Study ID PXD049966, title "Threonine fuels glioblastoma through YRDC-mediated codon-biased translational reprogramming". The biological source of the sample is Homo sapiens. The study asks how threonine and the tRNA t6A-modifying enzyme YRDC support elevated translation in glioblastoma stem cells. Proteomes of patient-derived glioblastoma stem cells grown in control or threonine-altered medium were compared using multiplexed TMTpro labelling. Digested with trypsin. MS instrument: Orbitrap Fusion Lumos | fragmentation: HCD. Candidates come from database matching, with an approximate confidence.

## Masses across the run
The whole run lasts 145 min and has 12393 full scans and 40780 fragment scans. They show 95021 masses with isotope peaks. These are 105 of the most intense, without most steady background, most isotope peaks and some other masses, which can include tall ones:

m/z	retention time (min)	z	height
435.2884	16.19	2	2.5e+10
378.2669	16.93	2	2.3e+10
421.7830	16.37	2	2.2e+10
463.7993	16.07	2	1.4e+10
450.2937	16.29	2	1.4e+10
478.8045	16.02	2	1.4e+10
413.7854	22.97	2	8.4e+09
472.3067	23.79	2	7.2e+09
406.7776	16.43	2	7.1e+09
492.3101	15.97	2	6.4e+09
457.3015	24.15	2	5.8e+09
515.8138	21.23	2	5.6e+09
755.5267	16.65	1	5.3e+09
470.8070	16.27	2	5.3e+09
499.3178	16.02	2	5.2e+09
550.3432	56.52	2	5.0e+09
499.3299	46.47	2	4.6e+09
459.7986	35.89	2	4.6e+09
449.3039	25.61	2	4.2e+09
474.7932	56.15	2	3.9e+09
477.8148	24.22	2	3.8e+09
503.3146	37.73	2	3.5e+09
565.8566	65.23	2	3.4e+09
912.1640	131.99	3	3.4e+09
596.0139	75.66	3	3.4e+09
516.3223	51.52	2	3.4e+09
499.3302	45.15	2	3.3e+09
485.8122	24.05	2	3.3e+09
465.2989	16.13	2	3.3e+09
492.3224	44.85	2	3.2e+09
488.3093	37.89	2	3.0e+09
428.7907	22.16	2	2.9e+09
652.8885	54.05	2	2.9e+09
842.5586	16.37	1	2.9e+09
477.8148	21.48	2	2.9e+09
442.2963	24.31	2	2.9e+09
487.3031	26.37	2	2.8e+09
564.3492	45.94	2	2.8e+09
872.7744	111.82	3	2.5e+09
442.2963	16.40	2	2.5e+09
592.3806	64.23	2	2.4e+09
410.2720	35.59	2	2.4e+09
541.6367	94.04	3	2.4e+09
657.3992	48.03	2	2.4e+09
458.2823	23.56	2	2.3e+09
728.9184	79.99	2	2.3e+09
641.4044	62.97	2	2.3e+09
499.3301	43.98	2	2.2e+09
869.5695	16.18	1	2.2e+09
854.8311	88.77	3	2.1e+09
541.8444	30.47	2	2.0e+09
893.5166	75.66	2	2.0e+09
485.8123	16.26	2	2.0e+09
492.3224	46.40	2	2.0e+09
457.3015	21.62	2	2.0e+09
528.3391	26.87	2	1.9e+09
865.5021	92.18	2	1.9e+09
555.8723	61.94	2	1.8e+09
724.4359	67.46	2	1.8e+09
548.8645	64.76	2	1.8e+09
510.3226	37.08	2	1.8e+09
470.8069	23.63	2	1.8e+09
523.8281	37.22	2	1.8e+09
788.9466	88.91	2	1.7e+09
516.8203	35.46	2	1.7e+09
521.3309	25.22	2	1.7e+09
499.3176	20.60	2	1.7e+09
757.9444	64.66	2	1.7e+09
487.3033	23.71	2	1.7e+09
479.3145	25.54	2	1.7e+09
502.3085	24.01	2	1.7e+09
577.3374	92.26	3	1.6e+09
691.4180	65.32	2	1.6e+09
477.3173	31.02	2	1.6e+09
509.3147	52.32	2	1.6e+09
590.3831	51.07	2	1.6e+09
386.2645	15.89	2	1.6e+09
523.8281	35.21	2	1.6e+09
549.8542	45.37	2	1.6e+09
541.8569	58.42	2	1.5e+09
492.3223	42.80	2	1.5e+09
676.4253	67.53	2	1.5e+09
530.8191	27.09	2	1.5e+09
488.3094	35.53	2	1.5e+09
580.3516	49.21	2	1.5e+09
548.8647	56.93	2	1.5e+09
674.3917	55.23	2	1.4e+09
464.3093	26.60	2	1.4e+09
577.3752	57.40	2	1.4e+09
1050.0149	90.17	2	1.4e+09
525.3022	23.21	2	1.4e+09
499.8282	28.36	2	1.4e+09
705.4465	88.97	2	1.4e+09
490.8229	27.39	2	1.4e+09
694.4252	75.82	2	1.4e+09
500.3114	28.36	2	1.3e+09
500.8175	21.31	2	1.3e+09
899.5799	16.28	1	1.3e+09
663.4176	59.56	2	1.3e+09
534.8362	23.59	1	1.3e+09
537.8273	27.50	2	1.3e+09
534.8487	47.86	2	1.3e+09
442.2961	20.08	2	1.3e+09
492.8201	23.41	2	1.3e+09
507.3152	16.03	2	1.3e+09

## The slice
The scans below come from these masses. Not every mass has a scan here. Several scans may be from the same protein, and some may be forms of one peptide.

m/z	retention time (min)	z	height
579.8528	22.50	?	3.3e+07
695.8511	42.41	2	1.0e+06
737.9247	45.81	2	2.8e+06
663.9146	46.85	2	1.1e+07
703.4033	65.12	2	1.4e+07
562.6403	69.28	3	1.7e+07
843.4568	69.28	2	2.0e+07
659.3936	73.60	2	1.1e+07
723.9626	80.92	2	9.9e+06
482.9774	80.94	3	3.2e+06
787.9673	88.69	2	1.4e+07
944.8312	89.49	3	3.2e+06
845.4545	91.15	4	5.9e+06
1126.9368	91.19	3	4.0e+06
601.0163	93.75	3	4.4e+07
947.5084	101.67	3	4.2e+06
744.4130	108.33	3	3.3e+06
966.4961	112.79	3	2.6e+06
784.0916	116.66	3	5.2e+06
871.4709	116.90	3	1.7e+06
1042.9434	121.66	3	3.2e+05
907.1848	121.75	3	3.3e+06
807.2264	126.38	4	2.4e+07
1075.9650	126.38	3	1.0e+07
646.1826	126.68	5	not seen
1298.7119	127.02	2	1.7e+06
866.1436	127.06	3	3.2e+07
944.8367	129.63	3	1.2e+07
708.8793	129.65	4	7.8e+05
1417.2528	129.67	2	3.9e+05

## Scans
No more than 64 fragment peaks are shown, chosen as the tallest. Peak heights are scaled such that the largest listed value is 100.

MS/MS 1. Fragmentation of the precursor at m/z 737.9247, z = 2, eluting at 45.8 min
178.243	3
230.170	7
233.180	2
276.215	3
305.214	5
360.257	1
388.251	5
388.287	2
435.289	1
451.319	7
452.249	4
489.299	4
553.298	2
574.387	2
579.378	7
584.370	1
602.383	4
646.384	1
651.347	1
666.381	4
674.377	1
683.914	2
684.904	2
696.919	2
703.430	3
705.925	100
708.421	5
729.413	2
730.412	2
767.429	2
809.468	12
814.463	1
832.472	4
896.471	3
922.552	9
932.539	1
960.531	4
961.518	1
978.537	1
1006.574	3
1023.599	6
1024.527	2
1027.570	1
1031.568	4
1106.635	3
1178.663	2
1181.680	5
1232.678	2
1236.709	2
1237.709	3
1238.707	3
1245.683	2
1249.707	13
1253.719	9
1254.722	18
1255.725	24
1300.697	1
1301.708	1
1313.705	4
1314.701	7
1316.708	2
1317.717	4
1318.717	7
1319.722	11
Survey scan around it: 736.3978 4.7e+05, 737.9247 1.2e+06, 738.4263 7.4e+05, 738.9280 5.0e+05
Putative peptide: (tmtpro)-M(ox)TITEQK(tmtpro)
Est. probability: 99%
Protein: ATP-binding cassette sub-family D member 3 (ABCD3, P28288)
Ions assigned: p-CH4SO++ at 705.925 | y4 at 809.468 | y5 at 922.552 | y2 at 579.378 | y1 at 451.319 | y6 at 1023.599 | y3 at 708.421 | intact tag at 305.214 | b5-CH4SO at 832.472 | b3-CH4SO at 602.383 | b6-CH4SO at 960.531 | b1 at 452.249 | b3 at 666.381 | b2-CH4SO at 489.299 | b4-CH4SO at 703.430 | b5 at 896.471 | y6-NH3 at 1006.574 | b2 at 553.298 | b6 at 1024.527 | b4 at 767.429 | p-NH3++ at 729.413

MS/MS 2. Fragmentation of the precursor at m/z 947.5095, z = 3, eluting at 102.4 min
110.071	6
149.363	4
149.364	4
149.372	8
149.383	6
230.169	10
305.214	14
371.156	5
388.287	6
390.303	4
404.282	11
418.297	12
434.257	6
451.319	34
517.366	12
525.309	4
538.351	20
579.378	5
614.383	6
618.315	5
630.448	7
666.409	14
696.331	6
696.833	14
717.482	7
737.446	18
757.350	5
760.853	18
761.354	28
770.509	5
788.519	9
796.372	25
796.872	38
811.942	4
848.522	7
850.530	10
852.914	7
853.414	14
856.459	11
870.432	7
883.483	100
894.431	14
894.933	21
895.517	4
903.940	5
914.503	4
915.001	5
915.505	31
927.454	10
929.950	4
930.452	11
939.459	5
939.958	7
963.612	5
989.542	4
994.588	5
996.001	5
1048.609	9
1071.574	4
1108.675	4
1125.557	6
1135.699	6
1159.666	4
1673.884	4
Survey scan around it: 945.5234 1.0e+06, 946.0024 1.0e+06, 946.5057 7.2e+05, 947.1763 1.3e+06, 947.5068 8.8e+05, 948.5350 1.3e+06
Putative peptide: unknown

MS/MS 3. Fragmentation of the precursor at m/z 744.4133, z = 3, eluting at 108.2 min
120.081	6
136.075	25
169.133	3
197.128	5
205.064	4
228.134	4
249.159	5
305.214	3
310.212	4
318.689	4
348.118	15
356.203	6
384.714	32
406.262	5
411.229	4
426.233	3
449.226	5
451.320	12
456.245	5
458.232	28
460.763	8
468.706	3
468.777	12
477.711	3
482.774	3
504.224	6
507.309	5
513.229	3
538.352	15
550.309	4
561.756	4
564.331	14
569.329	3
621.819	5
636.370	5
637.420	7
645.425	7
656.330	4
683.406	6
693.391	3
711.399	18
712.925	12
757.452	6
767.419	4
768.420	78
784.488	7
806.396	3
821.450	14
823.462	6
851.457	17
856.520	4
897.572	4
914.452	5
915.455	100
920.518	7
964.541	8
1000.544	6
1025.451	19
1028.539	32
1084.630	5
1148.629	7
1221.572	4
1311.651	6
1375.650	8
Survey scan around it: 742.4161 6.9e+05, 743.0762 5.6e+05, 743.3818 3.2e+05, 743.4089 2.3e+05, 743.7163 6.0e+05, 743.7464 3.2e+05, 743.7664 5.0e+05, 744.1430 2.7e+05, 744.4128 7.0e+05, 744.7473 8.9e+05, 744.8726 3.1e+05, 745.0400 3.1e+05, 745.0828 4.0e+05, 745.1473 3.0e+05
Putative peptide: (tmtpro)-C(cam)GSEDTAPVIIFVSK(tmtpro)
Est. probability: 90%
Protein: Elongation factor-like GTPase 1 (EFL1, Q7Z2Z2)
Ions assigned: b7 at 1025.451 | y2 at 538.352 | y1 at 451.320 | y3 at 637.420 | y4 at 784.488 | immonium F at 120.081 | b9 at 1221.572 | y3-H2O++ at 310.212 | y5 at 897.572 | intact tag at 305.214

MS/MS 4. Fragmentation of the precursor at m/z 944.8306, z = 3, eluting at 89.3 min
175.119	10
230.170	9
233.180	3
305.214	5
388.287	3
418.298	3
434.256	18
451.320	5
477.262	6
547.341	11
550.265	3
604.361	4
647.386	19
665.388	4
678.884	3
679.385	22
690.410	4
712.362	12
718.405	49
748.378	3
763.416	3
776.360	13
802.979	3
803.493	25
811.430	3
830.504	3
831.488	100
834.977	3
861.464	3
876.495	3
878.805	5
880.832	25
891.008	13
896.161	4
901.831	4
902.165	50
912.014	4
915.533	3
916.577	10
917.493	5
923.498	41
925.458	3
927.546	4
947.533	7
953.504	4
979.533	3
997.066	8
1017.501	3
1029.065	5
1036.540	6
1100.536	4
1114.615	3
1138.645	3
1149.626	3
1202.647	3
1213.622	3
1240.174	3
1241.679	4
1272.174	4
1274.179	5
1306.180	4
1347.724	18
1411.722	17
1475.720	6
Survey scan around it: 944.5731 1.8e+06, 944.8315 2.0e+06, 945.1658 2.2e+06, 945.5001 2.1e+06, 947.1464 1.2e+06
Putative peptide: (tmtpro)-GDTSMLK(tmtpro)PTLM(diox)AAVPEIM(ox)DR
Est. probability: 35%
Protein: Fatty acid CoA ligase Acsl3 (ACSL3, O95573), if the peptide is right
Ions assigned: p-CH4SO+++ at 923.498 | y6 at 776.360 | y6-CH4SO at 712.362 | y1 at 175.119 | b2 at 477.262 | intact tag at 305.214 | b14++ at 1029.065 | y14-H2O++ at 953.504 | b18++ at 1272.174 | y9 at 1017.501 | y4 at 550.265 | y7-CH4SO at 811.430 | b13++ at 979.533

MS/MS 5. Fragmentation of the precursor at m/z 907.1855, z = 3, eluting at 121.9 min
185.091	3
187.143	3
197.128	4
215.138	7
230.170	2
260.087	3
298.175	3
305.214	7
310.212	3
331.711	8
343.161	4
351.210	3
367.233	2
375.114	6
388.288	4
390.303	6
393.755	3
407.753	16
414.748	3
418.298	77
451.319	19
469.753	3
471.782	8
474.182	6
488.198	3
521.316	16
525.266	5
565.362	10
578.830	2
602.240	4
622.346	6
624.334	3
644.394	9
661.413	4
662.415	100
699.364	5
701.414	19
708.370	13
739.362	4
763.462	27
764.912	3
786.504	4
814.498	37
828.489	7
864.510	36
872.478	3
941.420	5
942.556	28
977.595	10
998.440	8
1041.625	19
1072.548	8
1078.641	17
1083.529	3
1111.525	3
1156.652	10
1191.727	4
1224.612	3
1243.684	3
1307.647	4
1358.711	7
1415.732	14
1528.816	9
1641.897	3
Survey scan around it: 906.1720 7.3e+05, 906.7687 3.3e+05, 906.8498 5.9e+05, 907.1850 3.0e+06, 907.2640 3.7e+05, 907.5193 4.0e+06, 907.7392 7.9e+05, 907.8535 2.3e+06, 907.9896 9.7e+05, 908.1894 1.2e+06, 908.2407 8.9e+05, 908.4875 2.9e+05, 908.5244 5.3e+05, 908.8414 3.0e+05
Putative peptide: (tmtpro)-IPEGIQVDSDGLITITTPNK(tmtpro)
Est. probability: 99%
Protein: Elongation factor-like GTPase 1 (EFL1, Q7Z2Z2)
Ions assigned: y3 at 662.415 | b1 at 418.298 | b5 at 814.498 | y5 at 864.510 | b6 at 942.556 | y4 at 763.462 | y1 at 451.319 | b7 at 1041.625 | b4 at 701.414 | y7 at 1078.641 | b11 at 1415.732 | b8 at 1156.652 | y6 at 977.595 | y2 at 565.362 | b12 at 1528.816 | b3 at 644.394 | y3++ at 331.711 | internal IT at 215.138 | b10 at 1358.711 | intact tag at 305.214 | a1 at 390.303 | internal DSDG at 375.114 | internal PEGIQ at 525.266 | internal IT-H2O at 197.128 | internal QVD at 343.161 | y8 at 1191.727 | a5 at 786.504 | internal SDG at 260.087 | b13 at 1641.897 | internal IT-CO at 187.143 | b9 at 1243.684 | internal PEGIQV at 624.334

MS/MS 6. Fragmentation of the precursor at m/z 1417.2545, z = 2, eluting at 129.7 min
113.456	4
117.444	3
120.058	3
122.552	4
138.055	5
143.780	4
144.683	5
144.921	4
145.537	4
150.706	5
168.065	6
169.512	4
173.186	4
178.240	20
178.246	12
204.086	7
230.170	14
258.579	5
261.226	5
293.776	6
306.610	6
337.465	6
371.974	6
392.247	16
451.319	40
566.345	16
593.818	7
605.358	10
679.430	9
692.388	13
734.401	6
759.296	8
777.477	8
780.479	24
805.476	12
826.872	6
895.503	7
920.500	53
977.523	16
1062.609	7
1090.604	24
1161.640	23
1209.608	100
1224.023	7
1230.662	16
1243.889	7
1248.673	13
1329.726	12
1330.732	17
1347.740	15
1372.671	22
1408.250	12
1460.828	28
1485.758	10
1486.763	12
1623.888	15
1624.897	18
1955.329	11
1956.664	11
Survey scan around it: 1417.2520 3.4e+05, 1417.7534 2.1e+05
Putative peptide: (tmtpro)-SVNSLDGLASVLYPGC(cam)DTLDK(tmtpro) with an M+1 precursor
Est. probability: 99%
Protein: Fatty acid CoA ligase Acsl3 (ACSL3, O95573)
Ions assigned: y8 at 1209.608 | b6 at 920.500 | y1 at 451.319 | b12 at 1460.828 | y4 at 780.479 | b8 at 1090.604 | b9 at 1161.640 | y9 at 1372.671 | b13 iso1 at 1624.897 | b11-H2O iso1 at 1330.732 | b1 at 392.247 | b7 at 977.523 | y2 at 566.345 | b10-H2O at 1230.662 | b13 at 1623.888 | b11 at 1347.740 | b10 at 1248.673 | b4 at 692.388 | b5 at 805.476 | y10 iso1 at 1486.763 | b11-H2O at 1329.726 | y10 at 1485.758 | b3 at 605.358 | y3 at 679.430 | a5 at 777.477 | a8 at 1062.609 | y5 at 895.503

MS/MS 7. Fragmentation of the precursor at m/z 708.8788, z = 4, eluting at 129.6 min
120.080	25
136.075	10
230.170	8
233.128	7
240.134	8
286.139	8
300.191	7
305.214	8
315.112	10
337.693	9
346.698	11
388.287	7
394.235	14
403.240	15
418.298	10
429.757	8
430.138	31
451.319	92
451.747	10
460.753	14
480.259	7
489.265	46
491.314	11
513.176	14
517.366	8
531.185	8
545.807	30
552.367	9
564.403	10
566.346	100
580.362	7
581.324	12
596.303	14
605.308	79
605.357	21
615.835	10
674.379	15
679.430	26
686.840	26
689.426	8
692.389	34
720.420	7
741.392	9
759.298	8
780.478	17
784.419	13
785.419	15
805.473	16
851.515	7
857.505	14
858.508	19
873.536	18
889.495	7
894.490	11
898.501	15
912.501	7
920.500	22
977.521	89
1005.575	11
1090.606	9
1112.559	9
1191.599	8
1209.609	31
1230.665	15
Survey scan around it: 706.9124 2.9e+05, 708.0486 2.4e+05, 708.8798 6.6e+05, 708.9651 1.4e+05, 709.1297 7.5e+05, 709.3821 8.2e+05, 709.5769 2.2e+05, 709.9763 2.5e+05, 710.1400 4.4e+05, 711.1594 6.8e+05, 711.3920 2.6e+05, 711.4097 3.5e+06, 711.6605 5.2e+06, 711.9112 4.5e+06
Putative peptide: (tmtpro)-SVNSLDGLASVLYPGC(cam)DTLDK(tmtpro)
Est. probability: 99%
Protein: Fatty acid CoA ligase Acsl3 (ACSL3, O95573)
Ions assigned: y2 at 566.346 | y1 at 451.319 | b7 at 977.521 | y8++ at 605.308 | b4 at 692.389 | y8 at 1209.609 | internal PGC(cam)D at 430.138 | y3 at 679.430 | y9++ at 686.840 | b6 at 920.500 | b3 at 605.357 | y4 at 780.478 | b5 at 805.473 | b4-H2O at 674.379 | b10-H2O at 1230.665 | y8-H2O++ at 596.303 | b2 at 491.314 | immonium Y at 136.075 | internal PGC(cam) at 315.112 | b8 at 1090.606 | y7 at 1112.559 | internal LDG at 286.139 | intact tag at 305.214 | y8-H2O at 1191.599 | internal PGC(cam)DT at 531.185 | internal SVL at 300.191

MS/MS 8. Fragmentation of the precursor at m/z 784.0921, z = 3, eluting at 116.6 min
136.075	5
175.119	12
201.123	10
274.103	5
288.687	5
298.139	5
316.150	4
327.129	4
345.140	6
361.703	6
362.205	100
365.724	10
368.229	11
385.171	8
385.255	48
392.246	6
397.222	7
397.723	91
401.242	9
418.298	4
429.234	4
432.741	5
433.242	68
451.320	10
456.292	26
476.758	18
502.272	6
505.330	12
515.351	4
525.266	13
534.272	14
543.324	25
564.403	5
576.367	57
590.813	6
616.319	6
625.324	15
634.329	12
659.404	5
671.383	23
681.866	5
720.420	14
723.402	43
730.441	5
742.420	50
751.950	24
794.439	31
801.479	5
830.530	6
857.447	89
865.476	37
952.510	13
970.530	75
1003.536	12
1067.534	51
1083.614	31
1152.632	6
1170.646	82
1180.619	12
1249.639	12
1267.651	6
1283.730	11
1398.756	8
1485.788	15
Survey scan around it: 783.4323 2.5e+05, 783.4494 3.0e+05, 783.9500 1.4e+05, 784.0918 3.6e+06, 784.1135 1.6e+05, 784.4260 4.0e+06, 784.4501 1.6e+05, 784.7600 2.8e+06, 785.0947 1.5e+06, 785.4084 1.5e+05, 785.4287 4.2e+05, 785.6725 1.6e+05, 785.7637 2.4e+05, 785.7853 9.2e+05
Putative peptide: (tmtpro)-SLAM(ox)AASDISLLDAQSAPLR
Est. probability: 99%
Protein: Beta-lactoglobulin (LGB, P02754, Bos taurus), a common contaminant
Ions assigned: y8 at 857.447 | y11 at 1170.646 | y9 at 970.530 | b3 at 576.367 | b8 at 1067.534 | y7 at 742.420 | y3 at 385.255 | b4 at 723.402 | b6 at 865.476 | b5 at 794.439 | y10 at 1083.614 | y4 at 456.292 | y5 at 543.324 | y6 at 671.383 | y14 at 1485.788 | b7 at 952.510 | b2 at 505.330 | y1 at 175.119 | b10-H2O at 1249.639 | b8-CH4SO at 1003.536 | b9 at 1180.619 | y12 at 1283.730 | y3-NH3 at 368.229 | internal IS at 201.123 | y13 at 1398.756 | internal AASD at 345.140 | b10 at 1267.651 | b1 at 392.246 | y11-H2O at 1152.632 | internal ASD at 274.103 | b5-CH4SO at 730.441 | b6-CH4SO at 801.479 | internal SDI-H2O at 298.139 | b4-CH4SO at 659.404 | internal DISL at 429.234 | internal SDI at 316.150

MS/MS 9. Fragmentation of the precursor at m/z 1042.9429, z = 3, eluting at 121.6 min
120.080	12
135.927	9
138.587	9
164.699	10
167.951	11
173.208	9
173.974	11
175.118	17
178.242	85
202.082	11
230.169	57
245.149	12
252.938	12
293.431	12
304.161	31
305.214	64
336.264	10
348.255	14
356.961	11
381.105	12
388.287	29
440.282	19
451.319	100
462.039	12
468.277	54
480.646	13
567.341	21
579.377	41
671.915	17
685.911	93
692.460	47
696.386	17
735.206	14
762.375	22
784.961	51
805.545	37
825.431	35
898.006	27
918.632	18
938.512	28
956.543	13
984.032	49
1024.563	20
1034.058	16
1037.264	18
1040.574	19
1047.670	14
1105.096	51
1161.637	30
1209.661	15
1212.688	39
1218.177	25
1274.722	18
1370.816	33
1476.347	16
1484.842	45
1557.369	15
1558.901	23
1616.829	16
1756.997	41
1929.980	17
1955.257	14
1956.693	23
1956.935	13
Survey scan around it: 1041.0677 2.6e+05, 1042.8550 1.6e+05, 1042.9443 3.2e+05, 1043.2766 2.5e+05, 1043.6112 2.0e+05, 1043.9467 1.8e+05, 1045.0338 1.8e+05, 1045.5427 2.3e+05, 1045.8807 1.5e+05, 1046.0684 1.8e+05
Putative peptide: (tmtpro)-YVEELK(tmtpro)PTPEGDLEILLQK(tmtpro)
Est. probability: 99%
Protein: Beta-lactoglobulin (LGB, P02754, Bos taurus), a common contaminant
Ions assigned: y1 at 451.319 | b6++ at 685.911 | intact tag at 305.214 | b1 at 468.277 | b14++ at 1105.096 | b8++ at 784.961 | b12++ at 984.032 | y3 at 692.460 | y13 at 1756.997 | y2 at 579.377 | y4 at 805.545 | b4 at 825.431 | b6 at 1370.816 | b15++ at 1161.637 | b5 at 938.512 | b10++ at 898.006 | b16++ at 1218.177 | y11 at 1558.901 | b2 at 567.341 | a1 at 440.282 | b13++ at 1040.574 | b17++ at 1274.722 | y5 at 918.632 | p-NH3+++ at 1037.264 | b3 at 696.386 | b16-NH3++ at 1209.661 | y6 at 1047.670

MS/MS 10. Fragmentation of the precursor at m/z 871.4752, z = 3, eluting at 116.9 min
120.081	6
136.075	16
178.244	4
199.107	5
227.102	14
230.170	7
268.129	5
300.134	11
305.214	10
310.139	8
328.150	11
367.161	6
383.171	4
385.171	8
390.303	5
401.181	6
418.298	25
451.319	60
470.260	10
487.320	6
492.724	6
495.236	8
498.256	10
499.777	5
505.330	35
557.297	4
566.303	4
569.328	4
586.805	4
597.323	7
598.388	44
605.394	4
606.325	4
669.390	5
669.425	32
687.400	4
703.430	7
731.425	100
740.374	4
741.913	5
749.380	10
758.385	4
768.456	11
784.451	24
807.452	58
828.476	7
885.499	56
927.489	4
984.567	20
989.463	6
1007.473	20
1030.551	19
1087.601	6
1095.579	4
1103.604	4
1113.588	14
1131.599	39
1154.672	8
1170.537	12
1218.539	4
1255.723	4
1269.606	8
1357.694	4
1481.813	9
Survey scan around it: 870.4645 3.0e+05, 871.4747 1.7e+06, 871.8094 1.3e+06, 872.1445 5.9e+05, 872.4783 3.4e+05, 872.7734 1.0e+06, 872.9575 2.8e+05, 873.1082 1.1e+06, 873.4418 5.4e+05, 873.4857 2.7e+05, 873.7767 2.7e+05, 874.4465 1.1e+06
Putative peptide: (tmtpro)-LSPEPW(ox)TPETGLVTDAFK(tmtpro)
Est. probability: 75%
Protein: Fatty acid CoA ligase Acsl3 (ACSL3, O95573) (or a close relative), if the peptide is right
Ions assigned: b4 at 731.425 | y1 at 451.319 | y5 at 885.499 | y2 at 598.388 | b7 at 1131.599 | b2 at 505.330 | y3 at 669.425 | b1 at 418.298 | y4 at 784.451 | y6 at 984.567 | b6 at 1030.551 | internal PE at 227.102 | b7-H2O at 1113.588 | internal TPE at 328.150 | internal PW(ox) at 300.134 | internal PETGL at 498.256 | intact tag at 305.214 | y11 at 1481.813 | internal TPE-H2O at 310.139 | internal PETG at 385.171 | y8 at 1154.672 | a4 at 703.430 | internal PETGLV at 597.323 | b5 at 828.476 | immonium F at 120.081 | b2-H2O at 487.320 | internal PW(ox)T at 401.181 | internal TP at 199.107 | a1 at 390.303 | b9 at 1357.694 | y8-NH3++ at 569.328 | a7 at 1103.604 | internal PW(ox)T-H2O at 383.171 | y9 at 1255.723

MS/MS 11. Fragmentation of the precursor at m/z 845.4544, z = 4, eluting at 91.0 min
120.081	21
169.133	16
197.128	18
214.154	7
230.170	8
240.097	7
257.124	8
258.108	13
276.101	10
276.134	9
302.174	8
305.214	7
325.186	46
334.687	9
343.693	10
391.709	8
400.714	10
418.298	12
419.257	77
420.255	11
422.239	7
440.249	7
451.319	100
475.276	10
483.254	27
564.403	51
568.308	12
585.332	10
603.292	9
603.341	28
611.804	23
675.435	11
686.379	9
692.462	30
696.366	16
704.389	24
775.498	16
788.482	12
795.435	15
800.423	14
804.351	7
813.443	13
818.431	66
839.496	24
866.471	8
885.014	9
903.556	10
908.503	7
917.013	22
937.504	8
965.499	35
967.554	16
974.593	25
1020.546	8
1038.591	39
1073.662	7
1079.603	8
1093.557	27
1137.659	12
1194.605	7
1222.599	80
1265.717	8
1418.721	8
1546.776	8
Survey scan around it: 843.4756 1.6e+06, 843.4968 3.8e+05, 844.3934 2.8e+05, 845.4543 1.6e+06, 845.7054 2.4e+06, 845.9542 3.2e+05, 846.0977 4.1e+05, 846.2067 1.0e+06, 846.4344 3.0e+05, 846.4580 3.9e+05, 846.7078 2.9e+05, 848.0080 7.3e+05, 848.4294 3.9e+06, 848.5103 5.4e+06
Putative peptide: (tmtpro)-NPSTNFQEPVQPLTQQQVAQM(ox)QLK(tmtpro)
Est. probability: 99%
Protein: Spermidine synthase (SRM, P19623)
Ions assigned: y1 at 451.319 | b8 at 1222.599 | b1 at 419.257 | b5 at 818.431 | y2 at 564.403 | internal PVQ at 325.186 | y6 at 1038.591 | b6 at 965.499 | y3 at 692.462 | b3 at 603.341 | b7 at 1093.557 | y6-CH4SO at 974.593 | y4 at 839.496 | b4 at 704.389 | y13++ at 917.013 | immonium F at 120.081 | internal PV at 197.128 | y4-CH4SO at 775.498 | internal PV-CO at 169.133 | y5 at 967.554 | internal PLTQQQ at 696.366 | b5-H2O at 800.423 | internal QE at 258.108 | internal PLTQQ at 568.308 | y7 at 1137.659 | y4++ at 420.255 | y3-NH3 at 675.435 | b3-H2O at 585.332 | internal QM(ox) at 276.101 | y5-CH4SO at 903.556 | internal FQ at 276.134 | y13-CH4SO++ at 885.014 | b4-H2O at 686.379 | y8 at 1265.717 | internal QQ at 257.124 | b11 at 1546.776 | b10 at 1418.721 | a6 at 937.504 | internal PVQP at 422.239 | y13-NH3++ at 908.503 | internal QPLT at 440.249 | intact tag at 305.214 | y7-CH4SO at 1073.662 | a8 at 1194.605 | internal QE-H2O at 240.097

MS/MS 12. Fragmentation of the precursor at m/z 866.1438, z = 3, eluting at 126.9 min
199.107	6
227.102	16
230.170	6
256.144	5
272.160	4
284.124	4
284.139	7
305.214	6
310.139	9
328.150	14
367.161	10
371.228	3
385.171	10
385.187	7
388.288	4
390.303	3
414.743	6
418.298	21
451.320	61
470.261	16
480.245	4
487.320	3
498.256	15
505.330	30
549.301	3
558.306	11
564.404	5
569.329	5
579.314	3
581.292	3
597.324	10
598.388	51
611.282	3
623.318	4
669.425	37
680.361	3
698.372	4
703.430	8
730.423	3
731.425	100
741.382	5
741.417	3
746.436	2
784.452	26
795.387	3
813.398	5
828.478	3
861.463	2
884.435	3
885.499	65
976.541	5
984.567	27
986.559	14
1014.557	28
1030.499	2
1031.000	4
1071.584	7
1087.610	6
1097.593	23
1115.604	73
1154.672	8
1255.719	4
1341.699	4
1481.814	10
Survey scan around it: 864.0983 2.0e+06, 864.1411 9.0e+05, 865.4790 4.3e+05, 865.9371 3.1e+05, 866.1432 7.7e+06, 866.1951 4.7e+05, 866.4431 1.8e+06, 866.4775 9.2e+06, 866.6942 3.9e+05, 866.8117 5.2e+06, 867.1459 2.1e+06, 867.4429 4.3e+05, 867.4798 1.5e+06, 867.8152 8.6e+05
Putative peptide: (tmtpro)-LSPEPWTPETGLVTDAFK(tmtpro)
Est. probability: 99%
Protein: Fatty acid CoA ligase Acsl3 (ACSL3, O95573) (or a close relative)
Ions assigned: b4 at 731.425 | b7 at 1115.604 | y5 at 885.499 | y1 at 451.320 | y2 at 598.388 | y3 at 669.425 | b2 at 505.330 | b6 at 1014.557 | y6 at 984.567 | y4 at 784.452 | b7-H2O at 1097.593 | b1 at 418.298 | internal PE at 227.102 | internal PETGL at 498.256 | internal TPE at 328.150 | a6 at 986.559 | internal PETG at 385.171 | y11 at 1481.814 | internal PETGLV at 597.324 | internal TPE-H2O at 310.139 | a4 at 703.430 | y8 at 1154.672 | internal PWT at 385.187 | internal PW at 284.139 | intact tag at 305.214 | a7 at 1087.610 | internal TP at 199.107 | internal PW-CO at 256.144 | y8-NH3++ at 569.329 | internal TGL at 272.160 | b9 at 1341.699 | y9 at 1255.719 | b5 at 828.478 | internal TGLV at 371.228 | y11++ at 741.417 | a1 at 390.303 | b2-H2O at 487.320 | internal PEPWT at 611.282

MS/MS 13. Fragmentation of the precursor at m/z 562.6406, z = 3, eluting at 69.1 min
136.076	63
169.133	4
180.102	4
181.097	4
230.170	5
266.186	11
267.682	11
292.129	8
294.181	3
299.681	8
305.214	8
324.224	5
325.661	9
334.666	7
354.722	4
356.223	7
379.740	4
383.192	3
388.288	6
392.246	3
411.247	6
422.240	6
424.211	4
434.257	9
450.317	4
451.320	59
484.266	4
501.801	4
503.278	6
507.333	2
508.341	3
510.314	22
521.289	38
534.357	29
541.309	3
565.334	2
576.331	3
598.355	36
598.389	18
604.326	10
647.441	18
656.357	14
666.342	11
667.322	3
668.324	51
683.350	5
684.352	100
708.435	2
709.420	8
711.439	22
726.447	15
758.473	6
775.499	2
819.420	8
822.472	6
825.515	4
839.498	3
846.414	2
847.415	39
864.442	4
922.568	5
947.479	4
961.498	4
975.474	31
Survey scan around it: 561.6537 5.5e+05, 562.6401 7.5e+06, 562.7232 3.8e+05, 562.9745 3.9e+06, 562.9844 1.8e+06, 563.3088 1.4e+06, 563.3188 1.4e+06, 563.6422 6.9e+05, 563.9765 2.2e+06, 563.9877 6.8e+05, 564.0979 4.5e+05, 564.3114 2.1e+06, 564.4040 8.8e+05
Putative peptide: (tmtpro)-ESYYQLM(ox)K(tmtpro)
Est. probability: 99%
Protein: Spermidine synthase (SRM, P19623)
Ions assigned: b3 at 684.352 | immonium Y at 136.076 | y1 at 451.320 | b4 at 847.415 | b2 at 521.289 | y2 at 598.355 | b5 at 975.474 | y2-CH4SO at 534.357 | y3 at 711.439 | y3-CH4SO at 647.441 | a3 at 656.357 | b3-H2O at 666.342 | y2-CH4SO++ at 267.682 | b1 at 434.257 | internal YQ at 292.129 | a4 at 819.420 | y2++ at 299.681 | intact tag at 305.214 | y3++ at 356.223 | b2-H2O at 503.278 | y4-NH3 at 822.472 | y3-CH4SO++ at 324.224 | a5 at 947.479 | p-CH4SO+++ at 541.309 | y4 at 839.498 | y4-CH4SO at 775.499
Apparently also in the isolation window: (tmtpro)-SEM(ox)PPVQFK(tmtpro), 3+, precursor 562.98. Ions: y2 at 598.389 | b3 at 668.324 | y3 at 726.447 | y4 at 825.515 | y5 at 922.568 | b6 at 961.498

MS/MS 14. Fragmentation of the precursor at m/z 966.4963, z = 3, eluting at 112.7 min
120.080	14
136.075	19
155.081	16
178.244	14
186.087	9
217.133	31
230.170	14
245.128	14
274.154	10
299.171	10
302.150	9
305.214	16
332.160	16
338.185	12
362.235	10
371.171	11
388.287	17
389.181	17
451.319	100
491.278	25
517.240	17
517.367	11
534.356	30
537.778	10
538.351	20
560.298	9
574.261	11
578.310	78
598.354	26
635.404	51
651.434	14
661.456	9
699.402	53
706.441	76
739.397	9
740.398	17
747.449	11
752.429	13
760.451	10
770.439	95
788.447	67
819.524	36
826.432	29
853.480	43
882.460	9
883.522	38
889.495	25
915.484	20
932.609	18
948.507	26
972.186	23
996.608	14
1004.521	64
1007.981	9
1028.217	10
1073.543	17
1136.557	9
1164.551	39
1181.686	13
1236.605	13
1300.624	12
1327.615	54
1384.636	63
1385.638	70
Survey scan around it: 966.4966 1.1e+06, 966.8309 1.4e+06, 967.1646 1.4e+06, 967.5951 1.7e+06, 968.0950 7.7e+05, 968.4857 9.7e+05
Putative peptide: (tmtpro)-GESPLTDC(cam)YGPFSGQLIATM(ox)K(tmtpro) with an M+1 precursor
Est. probability: 99%
Protein: Elongation factor-like GTPase 1 (EFL1, Q7Z2Z2)
Ions assigned: y1 at 451.319 | y4 at 770.439 | b3 at 578.310 | y4-CH4SO at 706.441 | b10 iso1 at 1385.638 | b5 at 788.447 | b7 at 1004.521 | b10 at 1384.636 | b9 at 1327.615 | y3 at 699.402 | y3-CH4SO at 635.404 | b8 at 1164.551 | y5 at 883.522 | y5-CH4SO at 819.524 | internal PF-CO at 217.133 | y2-CH4SO at 534.356 | y2 at 598.354 | b6 at 889.495 | b2 at 491.278 | immonium Y at 136.075 | y6-CH4SO at 932.609 | internal GPFS at 389.181 | internal PFSGQ at 517.240 | internal GP at 155.081 | intact tag at 305.214 | internal PFS at 332.160 | immonium F at 120.080 | internal PF at 245.128 | y6 at 996.608 | y8 at 1181.686 | y4-H2O at 752.429 | internal GQL at 299.171 | a5 at 760.451 | b1 at 362.235 | internal GQ at 186.087 | b3-H2O at 560.298 | internal GPF at 302.150 | a8 at 1136.557

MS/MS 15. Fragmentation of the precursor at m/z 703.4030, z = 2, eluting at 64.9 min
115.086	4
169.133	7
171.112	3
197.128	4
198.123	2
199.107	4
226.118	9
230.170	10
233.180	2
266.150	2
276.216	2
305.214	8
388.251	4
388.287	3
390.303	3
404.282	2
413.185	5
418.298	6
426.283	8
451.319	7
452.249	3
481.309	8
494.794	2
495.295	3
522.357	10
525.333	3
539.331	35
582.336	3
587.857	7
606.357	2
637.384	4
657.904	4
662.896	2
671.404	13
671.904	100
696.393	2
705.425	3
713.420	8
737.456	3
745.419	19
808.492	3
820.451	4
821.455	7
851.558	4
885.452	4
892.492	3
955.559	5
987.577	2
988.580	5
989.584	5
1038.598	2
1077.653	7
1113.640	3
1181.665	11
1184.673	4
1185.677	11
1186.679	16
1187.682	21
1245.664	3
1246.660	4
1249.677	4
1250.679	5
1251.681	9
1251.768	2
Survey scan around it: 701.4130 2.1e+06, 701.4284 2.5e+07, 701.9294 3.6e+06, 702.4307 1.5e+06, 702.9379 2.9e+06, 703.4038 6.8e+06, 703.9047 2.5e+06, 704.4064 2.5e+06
Putative peptide: (tmtpro)-M(ox)FAVDAK(tmtpro)
Est. probability: 90%
Protein: Elongation factor-like GTPase 1 (EFL1, Q7Z2Z2)
Ions assigned: p-CH4SO++ at 671.404 | y2 at 522.357 | intact tag at 305.214 | y1 at 451.319 | b5-CH4SO at 820.451 | y3 at 637.384 | b1 at 452.249 | b4-CH4SO at 705.425 | b3-CH4SO at 606.357

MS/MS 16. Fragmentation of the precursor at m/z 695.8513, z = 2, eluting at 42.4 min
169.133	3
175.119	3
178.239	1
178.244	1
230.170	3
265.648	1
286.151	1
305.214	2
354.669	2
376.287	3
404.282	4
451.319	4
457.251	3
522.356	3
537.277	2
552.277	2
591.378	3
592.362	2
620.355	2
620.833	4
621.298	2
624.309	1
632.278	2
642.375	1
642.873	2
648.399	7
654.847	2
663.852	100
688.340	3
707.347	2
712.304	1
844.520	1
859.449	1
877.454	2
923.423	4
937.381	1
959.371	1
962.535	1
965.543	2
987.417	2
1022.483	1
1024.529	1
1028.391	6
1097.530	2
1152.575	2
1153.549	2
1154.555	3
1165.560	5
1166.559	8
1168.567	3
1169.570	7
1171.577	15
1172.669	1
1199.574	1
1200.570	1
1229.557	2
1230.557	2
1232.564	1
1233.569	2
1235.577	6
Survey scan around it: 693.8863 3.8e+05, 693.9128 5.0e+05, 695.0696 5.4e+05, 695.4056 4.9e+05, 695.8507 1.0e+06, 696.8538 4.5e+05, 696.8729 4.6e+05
Putative peptide: (tmtpro)-VSEM(ox)SSFQR
Est. probability: 90%
Protein: Fatty acid CoA ligase Acsl3 (ACSL3, O95573)
Ions assigned: p-CH4SO++ at 663.852 | y8-CH4SO at 923.423 | b1 at 404.282 | y1 at 175.119 | a1 at 376.287 | y8 at 987.417 | a3 at 592.362 | intact tag at 305.214 | b3 at 620.355 | y6-CH4SO at 707.347 | b6-CH4SO at 877.454 | y4 at 537.277 | b7-CH4SO at 1024.529 | y2-NH3 at 286.151 | y5 at 624.309

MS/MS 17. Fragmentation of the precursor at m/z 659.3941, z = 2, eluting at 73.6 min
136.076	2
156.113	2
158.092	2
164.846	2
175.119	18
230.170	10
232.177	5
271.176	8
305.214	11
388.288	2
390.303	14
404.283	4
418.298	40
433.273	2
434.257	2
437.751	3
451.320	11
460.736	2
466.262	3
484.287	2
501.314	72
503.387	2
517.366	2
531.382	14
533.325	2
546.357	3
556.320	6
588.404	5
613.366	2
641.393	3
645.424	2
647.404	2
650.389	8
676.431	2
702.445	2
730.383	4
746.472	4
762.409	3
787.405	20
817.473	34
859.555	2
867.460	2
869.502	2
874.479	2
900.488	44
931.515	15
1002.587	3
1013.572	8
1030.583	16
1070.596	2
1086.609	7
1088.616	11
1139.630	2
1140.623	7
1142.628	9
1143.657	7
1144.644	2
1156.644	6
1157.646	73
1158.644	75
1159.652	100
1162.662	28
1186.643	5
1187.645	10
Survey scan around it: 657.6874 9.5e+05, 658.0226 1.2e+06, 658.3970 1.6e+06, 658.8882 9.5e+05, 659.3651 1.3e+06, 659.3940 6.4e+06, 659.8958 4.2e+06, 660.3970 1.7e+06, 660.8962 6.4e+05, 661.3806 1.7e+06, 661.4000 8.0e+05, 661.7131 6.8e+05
Putative peptide: (tmtpro)-IIGGGDGGVLR
Est. probability: 99%
Protein: Spermidine synthase (SRM, P19623)
Ions assigned: y5 at 501.314 | y10 at 900.488 | b1 at 418.298 | b6 at 817.473 | y9 at 787.405 | y1 at 175.119 | b9 at 1030.583 | b8 at 931.515 | a1 at 390.303 | b2 at 531.382 | intact tag at 305.214 | p-H2O++ at 650.389 | y2-NH3 at 271.176 | b10 at 1143.657 | b3 at 588.404 | y8 at 730.383 | a9 at 1002.587 | y1-NH3 at 158.092 | b4 at 645.424 | y5-NH3 at 484.287 | b5 at 702.445 | a2 at 503.387

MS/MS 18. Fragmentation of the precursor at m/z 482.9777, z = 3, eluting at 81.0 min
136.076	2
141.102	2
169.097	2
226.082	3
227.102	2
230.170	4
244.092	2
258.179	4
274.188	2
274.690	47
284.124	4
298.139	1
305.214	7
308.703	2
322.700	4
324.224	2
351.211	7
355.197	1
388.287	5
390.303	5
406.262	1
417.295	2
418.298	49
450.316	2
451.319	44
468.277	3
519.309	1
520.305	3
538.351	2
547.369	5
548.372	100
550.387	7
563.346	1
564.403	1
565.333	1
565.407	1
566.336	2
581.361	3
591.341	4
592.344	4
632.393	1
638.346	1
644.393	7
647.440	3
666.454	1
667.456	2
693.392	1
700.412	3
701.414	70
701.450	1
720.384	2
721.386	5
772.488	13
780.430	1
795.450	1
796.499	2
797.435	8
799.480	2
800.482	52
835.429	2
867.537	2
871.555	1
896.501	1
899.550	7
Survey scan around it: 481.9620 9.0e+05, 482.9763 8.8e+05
Putative peptide: (tmtpro)-LPEGVVPK(tmtpro)
Est. probability: 99%
Protein: Large ribosomal subunit protein mL66 (MRPS18A, Q9NVS2)
Ions assigned: y2 at 548.372 | b4 at 701.414 | b5 at 800.482 | b1 at 418.298 | y2++ at 274.690 | y1 at 451.319 | a5 at 772.488 | b3 at 644.393 | b6 at 899.550 | intact tag at 305.214 | a1 at 390.303 | internal PEG at 284.124 | y3 at 647.440 | internal PE at 227.102 | y3++ at 324.224 | a6 at 871.555

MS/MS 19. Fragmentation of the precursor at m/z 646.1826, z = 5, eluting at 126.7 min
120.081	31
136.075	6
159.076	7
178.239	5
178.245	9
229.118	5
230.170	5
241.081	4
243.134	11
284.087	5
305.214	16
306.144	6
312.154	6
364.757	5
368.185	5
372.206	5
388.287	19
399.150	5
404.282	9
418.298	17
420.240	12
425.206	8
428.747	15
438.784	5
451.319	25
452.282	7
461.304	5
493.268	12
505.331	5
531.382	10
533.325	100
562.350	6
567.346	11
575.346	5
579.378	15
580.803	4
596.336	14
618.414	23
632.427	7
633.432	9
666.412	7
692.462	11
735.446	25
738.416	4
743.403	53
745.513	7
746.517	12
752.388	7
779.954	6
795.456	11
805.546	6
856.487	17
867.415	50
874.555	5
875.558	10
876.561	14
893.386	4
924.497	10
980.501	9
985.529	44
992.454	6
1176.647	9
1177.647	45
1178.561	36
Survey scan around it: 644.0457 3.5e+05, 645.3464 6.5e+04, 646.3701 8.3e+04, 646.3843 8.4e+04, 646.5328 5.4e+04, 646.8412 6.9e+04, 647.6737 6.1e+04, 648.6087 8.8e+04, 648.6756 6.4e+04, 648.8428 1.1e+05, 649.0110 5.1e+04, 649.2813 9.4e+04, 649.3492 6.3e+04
Putative peptide: (tmtpro)-VYVEELK(tmtpro)PTPEGDLEILLQK(tmtpro) with an M+1 precursor
Est. probability: 99%
Protein: Beta-lactoglobulin (LGB, P02754, Bos taurus), a common contaminant
Ions assigned: y1 at 451.319 | b7++ at 735.446 | intact tag at 305.214 | y2 at 579.378 | b2 at 567.346 | y3 at 692.462 | b4 at 795.456 | b5 at 924.497 | b1 at 404.282 | b3 at 666.412 | y11++ at 779.954 | immonium Y at 136.075 | y4 at 805.546 | y2-NH3 at 562.350

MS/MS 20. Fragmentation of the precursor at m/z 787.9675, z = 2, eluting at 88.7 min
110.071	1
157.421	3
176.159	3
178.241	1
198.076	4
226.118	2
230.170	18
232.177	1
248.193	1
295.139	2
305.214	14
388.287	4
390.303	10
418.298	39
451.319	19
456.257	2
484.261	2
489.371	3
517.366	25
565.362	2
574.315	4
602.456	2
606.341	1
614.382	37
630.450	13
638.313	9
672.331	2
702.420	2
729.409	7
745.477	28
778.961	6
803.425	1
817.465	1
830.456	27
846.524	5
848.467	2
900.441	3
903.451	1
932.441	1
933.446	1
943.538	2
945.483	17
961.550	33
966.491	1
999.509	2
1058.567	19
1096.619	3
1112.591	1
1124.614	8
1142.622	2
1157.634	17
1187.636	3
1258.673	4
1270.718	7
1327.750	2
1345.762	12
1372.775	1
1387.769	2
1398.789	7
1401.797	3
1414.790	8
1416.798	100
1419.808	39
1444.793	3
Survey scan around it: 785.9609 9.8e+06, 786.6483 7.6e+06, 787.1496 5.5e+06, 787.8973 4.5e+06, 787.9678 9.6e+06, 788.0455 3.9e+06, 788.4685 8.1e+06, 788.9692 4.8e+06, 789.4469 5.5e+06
Putative peptide: (tmtpro)-LVLDTDYK(tmtpro)
Est. probability: 99%
Protein: Beta-lactoglobulin (LGB, P02754, Bos taurus), a common contaminant
Ions assigned: b1 at 418.298 | y2 at 614.382 | b6 at 961.550 | b4 at 745.477 | y4 at 830.456 | b2 at 517.366 | y6 at 1058.567 | y1 at 451.319 | y7 at 1157.634 | y5 at 945.483 | intact tag at 305.214 | b3 at 630.450 | a1 at 390.303 | b7 at 1124.614 | y3 at 729.409 | p-H2O++ at 778.961 | b5 at 846.524 | a2 at 489.371 | a7 at 1096.619 | a3 at 602.456 | b6-H2O at 943.538

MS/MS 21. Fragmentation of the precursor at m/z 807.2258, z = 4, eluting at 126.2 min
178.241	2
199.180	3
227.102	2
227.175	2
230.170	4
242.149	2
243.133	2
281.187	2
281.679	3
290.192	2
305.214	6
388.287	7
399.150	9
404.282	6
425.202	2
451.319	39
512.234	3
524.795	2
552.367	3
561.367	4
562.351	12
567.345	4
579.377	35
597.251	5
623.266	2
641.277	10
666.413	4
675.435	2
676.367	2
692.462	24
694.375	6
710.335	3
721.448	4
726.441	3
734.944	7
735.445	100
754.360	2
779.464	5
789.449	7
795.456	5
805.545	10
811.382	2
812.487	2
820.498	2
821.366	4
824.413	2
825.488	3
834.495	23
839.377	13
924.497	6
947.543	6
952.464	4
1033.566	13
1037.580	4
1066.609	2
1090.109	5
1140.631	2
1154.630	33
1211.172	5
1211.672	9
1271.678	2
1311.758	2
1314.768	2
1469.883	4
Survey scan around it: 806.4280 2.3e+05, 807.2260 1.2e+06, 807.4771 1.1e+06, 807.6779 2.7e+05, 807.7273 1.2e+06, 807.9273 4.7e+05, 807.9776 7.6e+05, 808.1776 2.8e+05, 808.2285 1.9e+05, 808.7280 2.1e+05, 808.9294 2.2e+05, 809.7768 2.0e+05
Relative to scan 9, this peptide measures about 99.07 Da heavier. Recurring here: that scan's y1, y2, y3 and y4. Moved by the same mass: that scan's b1 to 567.345 (b2 here), b2 to 666.413 (b3 here), b3 to 795.456 (b4 here), b4 to 924.497 (b5 here), b5 to 1037.580 (b6 here).
Putative peptide: (tmtpro)-VYVEELK(tmtpro)PTPEGDLEILLQK(tmtpro)
Est. probability: 99%
Protein: Beta-lactoglobulin (LGB, P02754, Bos taurus), a common contaminant
Ions assigned: b7++ at 735.445 | y1 at 451.319 | y2 at 579.377 | b15++ at 1154.630 | y3 at 692.462 | b9++ at 834.495 | b13++ at 1033.566 | y2-NH3 at 562.351 | y4 at 805.545 | internal PEGDLE at 641.277 | b16++ iso1 at 1211.672 | internal PEGD at 399.150 | b11++ at 947.543 | b5 at 924.497 | intact tag at 305.214 | b1 at 404.282 | b16++ at 1211.172 | b14++ at 1090.109 | internal PTPEGD at 597.251 | b4 at 795.456 | b2 at 567.345 | b7 at 1469.883 | b3 at 666.413 | b6 at 1037.580 | y2-H2O at 561.367 | y2-NH3++ at 281.679 | b9-H2O++ at 825.488 | internal PEGDL at 512.234 | b7-H2O++ at 726.441 | internal IL-CO at 199.180 | internal EL at 243.133 | y3-NH3 at 675.435 | internal IL at 227.175 | internal PE at 227.102 | internal PTPE at 425.202 | internal LQ at 242.149 | y2++ at 290.192

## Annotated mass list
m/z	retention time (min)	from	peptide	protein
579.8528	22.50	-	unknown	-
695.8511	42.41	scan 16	(tmtpro)-VSEM(ox)SSFQR	ACSL3
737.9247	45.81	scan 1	(tmtpro)-M(ox)TITEQK(tmtpro)	ABCD3
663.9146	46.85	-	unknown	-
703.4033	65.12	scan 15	(tmtpro)-M(ox)FAVDAK(tmtpro)	EFL1
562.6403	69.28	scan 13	(tmtpro)-ESYYQLM(ox)K(tmtpro)	SRM
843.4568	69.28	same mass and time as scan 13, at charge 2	(tmtpro)-ESYYQLM(ox)K(tmtpro)	SRM
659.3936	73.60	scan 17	(tmtpro)-IIGGGDGGVLR	SRM
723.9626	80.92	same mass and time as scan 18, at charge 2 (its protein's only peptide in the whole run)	(tmtpro)-LPEGVVPK(tmtpro)	MRPS18A (rests on one peptide)
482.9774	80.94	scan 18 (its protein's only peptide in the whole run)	(tmtpro)-LPEGVVPK(tmtpro)	MRPS18A (rests on one peptide)
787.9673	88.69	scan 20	(tmtpro)-LVLDTDYK(tmtpro)	LGB of Bos taurus, a contaminant
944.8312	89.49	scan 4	(tmtpro)-GDTSMLK(tmtpro)PTLM(diox)AAVPEIM(ox)DR (only a guess)	ACSL3, if the peptide is right
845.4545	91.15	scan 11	(tmtpro)-NPSTNFQEPVQPLTQQQVAQM(ox)QLK(tmtpro)	SRM
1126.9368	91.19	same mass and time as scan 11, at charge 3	(tmtpro)-NPSTNFQEPVQPLTQQQVAQM(ox)QLK(tmtpro)	SRM
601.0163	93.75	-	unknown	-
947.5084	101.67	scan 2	unknown	-
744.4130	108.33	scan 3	(tmtpro)-C(cam)GSEDTAPVIIFVSK(tmtpro)	EFL1
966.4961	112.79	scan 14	(tmtpro)-GESPLTDC(cam)YGPFSGQLIATM(ox)K(tmtpro) with an M+1 precursor	EFL1
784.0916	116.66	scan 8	(tmtpro)-SLAM(ox)AASDISLLDAQSAPLR	LGB of Bos taurus, a contaminant
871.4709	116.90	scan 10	(tmtpro)-LSPEPW(ox)TPETGLVTDAFK(tmtpro) (uncertain)	ACSL3 (or a close relative), if the peptide is right
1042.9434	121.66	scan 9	(tmtpro)-YVEELK(tmtpro)PTPEGDLEILLQK(tmtpro)	LGB of Bos taurus, a contaminant
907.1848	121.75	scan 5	(tmtpro)-IPEGIQVDSDGLITITTPNK(tmtpro)	EFL1
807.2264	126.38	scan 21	(tmtpro)-VYVEELK(tmtpro)PTPEGDLEILLQK(tmtpro)	LGB of Bos taurus, a contaminant
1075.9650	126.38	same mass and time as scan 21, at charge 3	(tmtpro)-VYVEELK(tmtpro)PTPEGDLEILLQK(tmtpro)	LGB of Bos taurus, a contaminant
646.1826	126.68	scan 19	(tmtpro)-VYVEELK(tmtpro)PTPEGDLEILLQK(tmtpro) with an M+1 precursor	LGB of Bos taurus, a contaminant
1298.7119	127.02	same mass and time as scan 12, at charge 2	(tmtpro)-LSPEPWTPETGLVTDAFK(tmtpro)	ACSL3 (or a close relative)
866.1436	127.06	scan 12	(tmtpro)-LSPEPWTPETGLVTDAFK(tmtpro)	ACSL3 (or a close relative)
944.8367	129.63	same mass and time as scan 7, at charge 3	(tmtpro)-SVNSLDGLASVLYPGC(cam)DTLDK(tmtpro)	ACSL3
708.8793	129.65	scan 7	(tmtpro)-SVNSLDGLASVLYPGC(cam)DTLDK(tmtpro)	ACSL3
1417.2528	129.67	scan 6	(tmtpro)-SVNSLDGLASVLYPGC(cam)DTLDK(tmtpro) with an M+1 precursor	ACSL3

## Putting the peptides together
- Scans 3, 5, 14 and 15: 4 peptides of Elongation factor-like GTPase 1 (EFL1, Q7Z2Z2). These scans cover residues 402-423, 728-747 and 946-966 of its 1120 residues.
- Scans 6, 7, 12 and 16: 3 peptides of Fatty acid CoA ligase Acsl3 (ACSL3, O95573). These scans cover residues 70-90, 398-406 and 682-699 of its 720 residues. 1 of the peptides could also come from a close relative. Scans 4 and 10 may belong here too.
- Scans 8, 9, 19, 20 and 21: 4 peptides of Beta-lactoglobulin (LGB, P02754, Bos taurus), a common contaminant. These scans cover residues 37-76 and 109-116 of its 178 residues.
- Scans 11, 13 and 17: 3 peptides of Spermidine synthase (SRM, P19623). These scans cover residues 99-109, 187-194 and 254-277 of its 302 residues.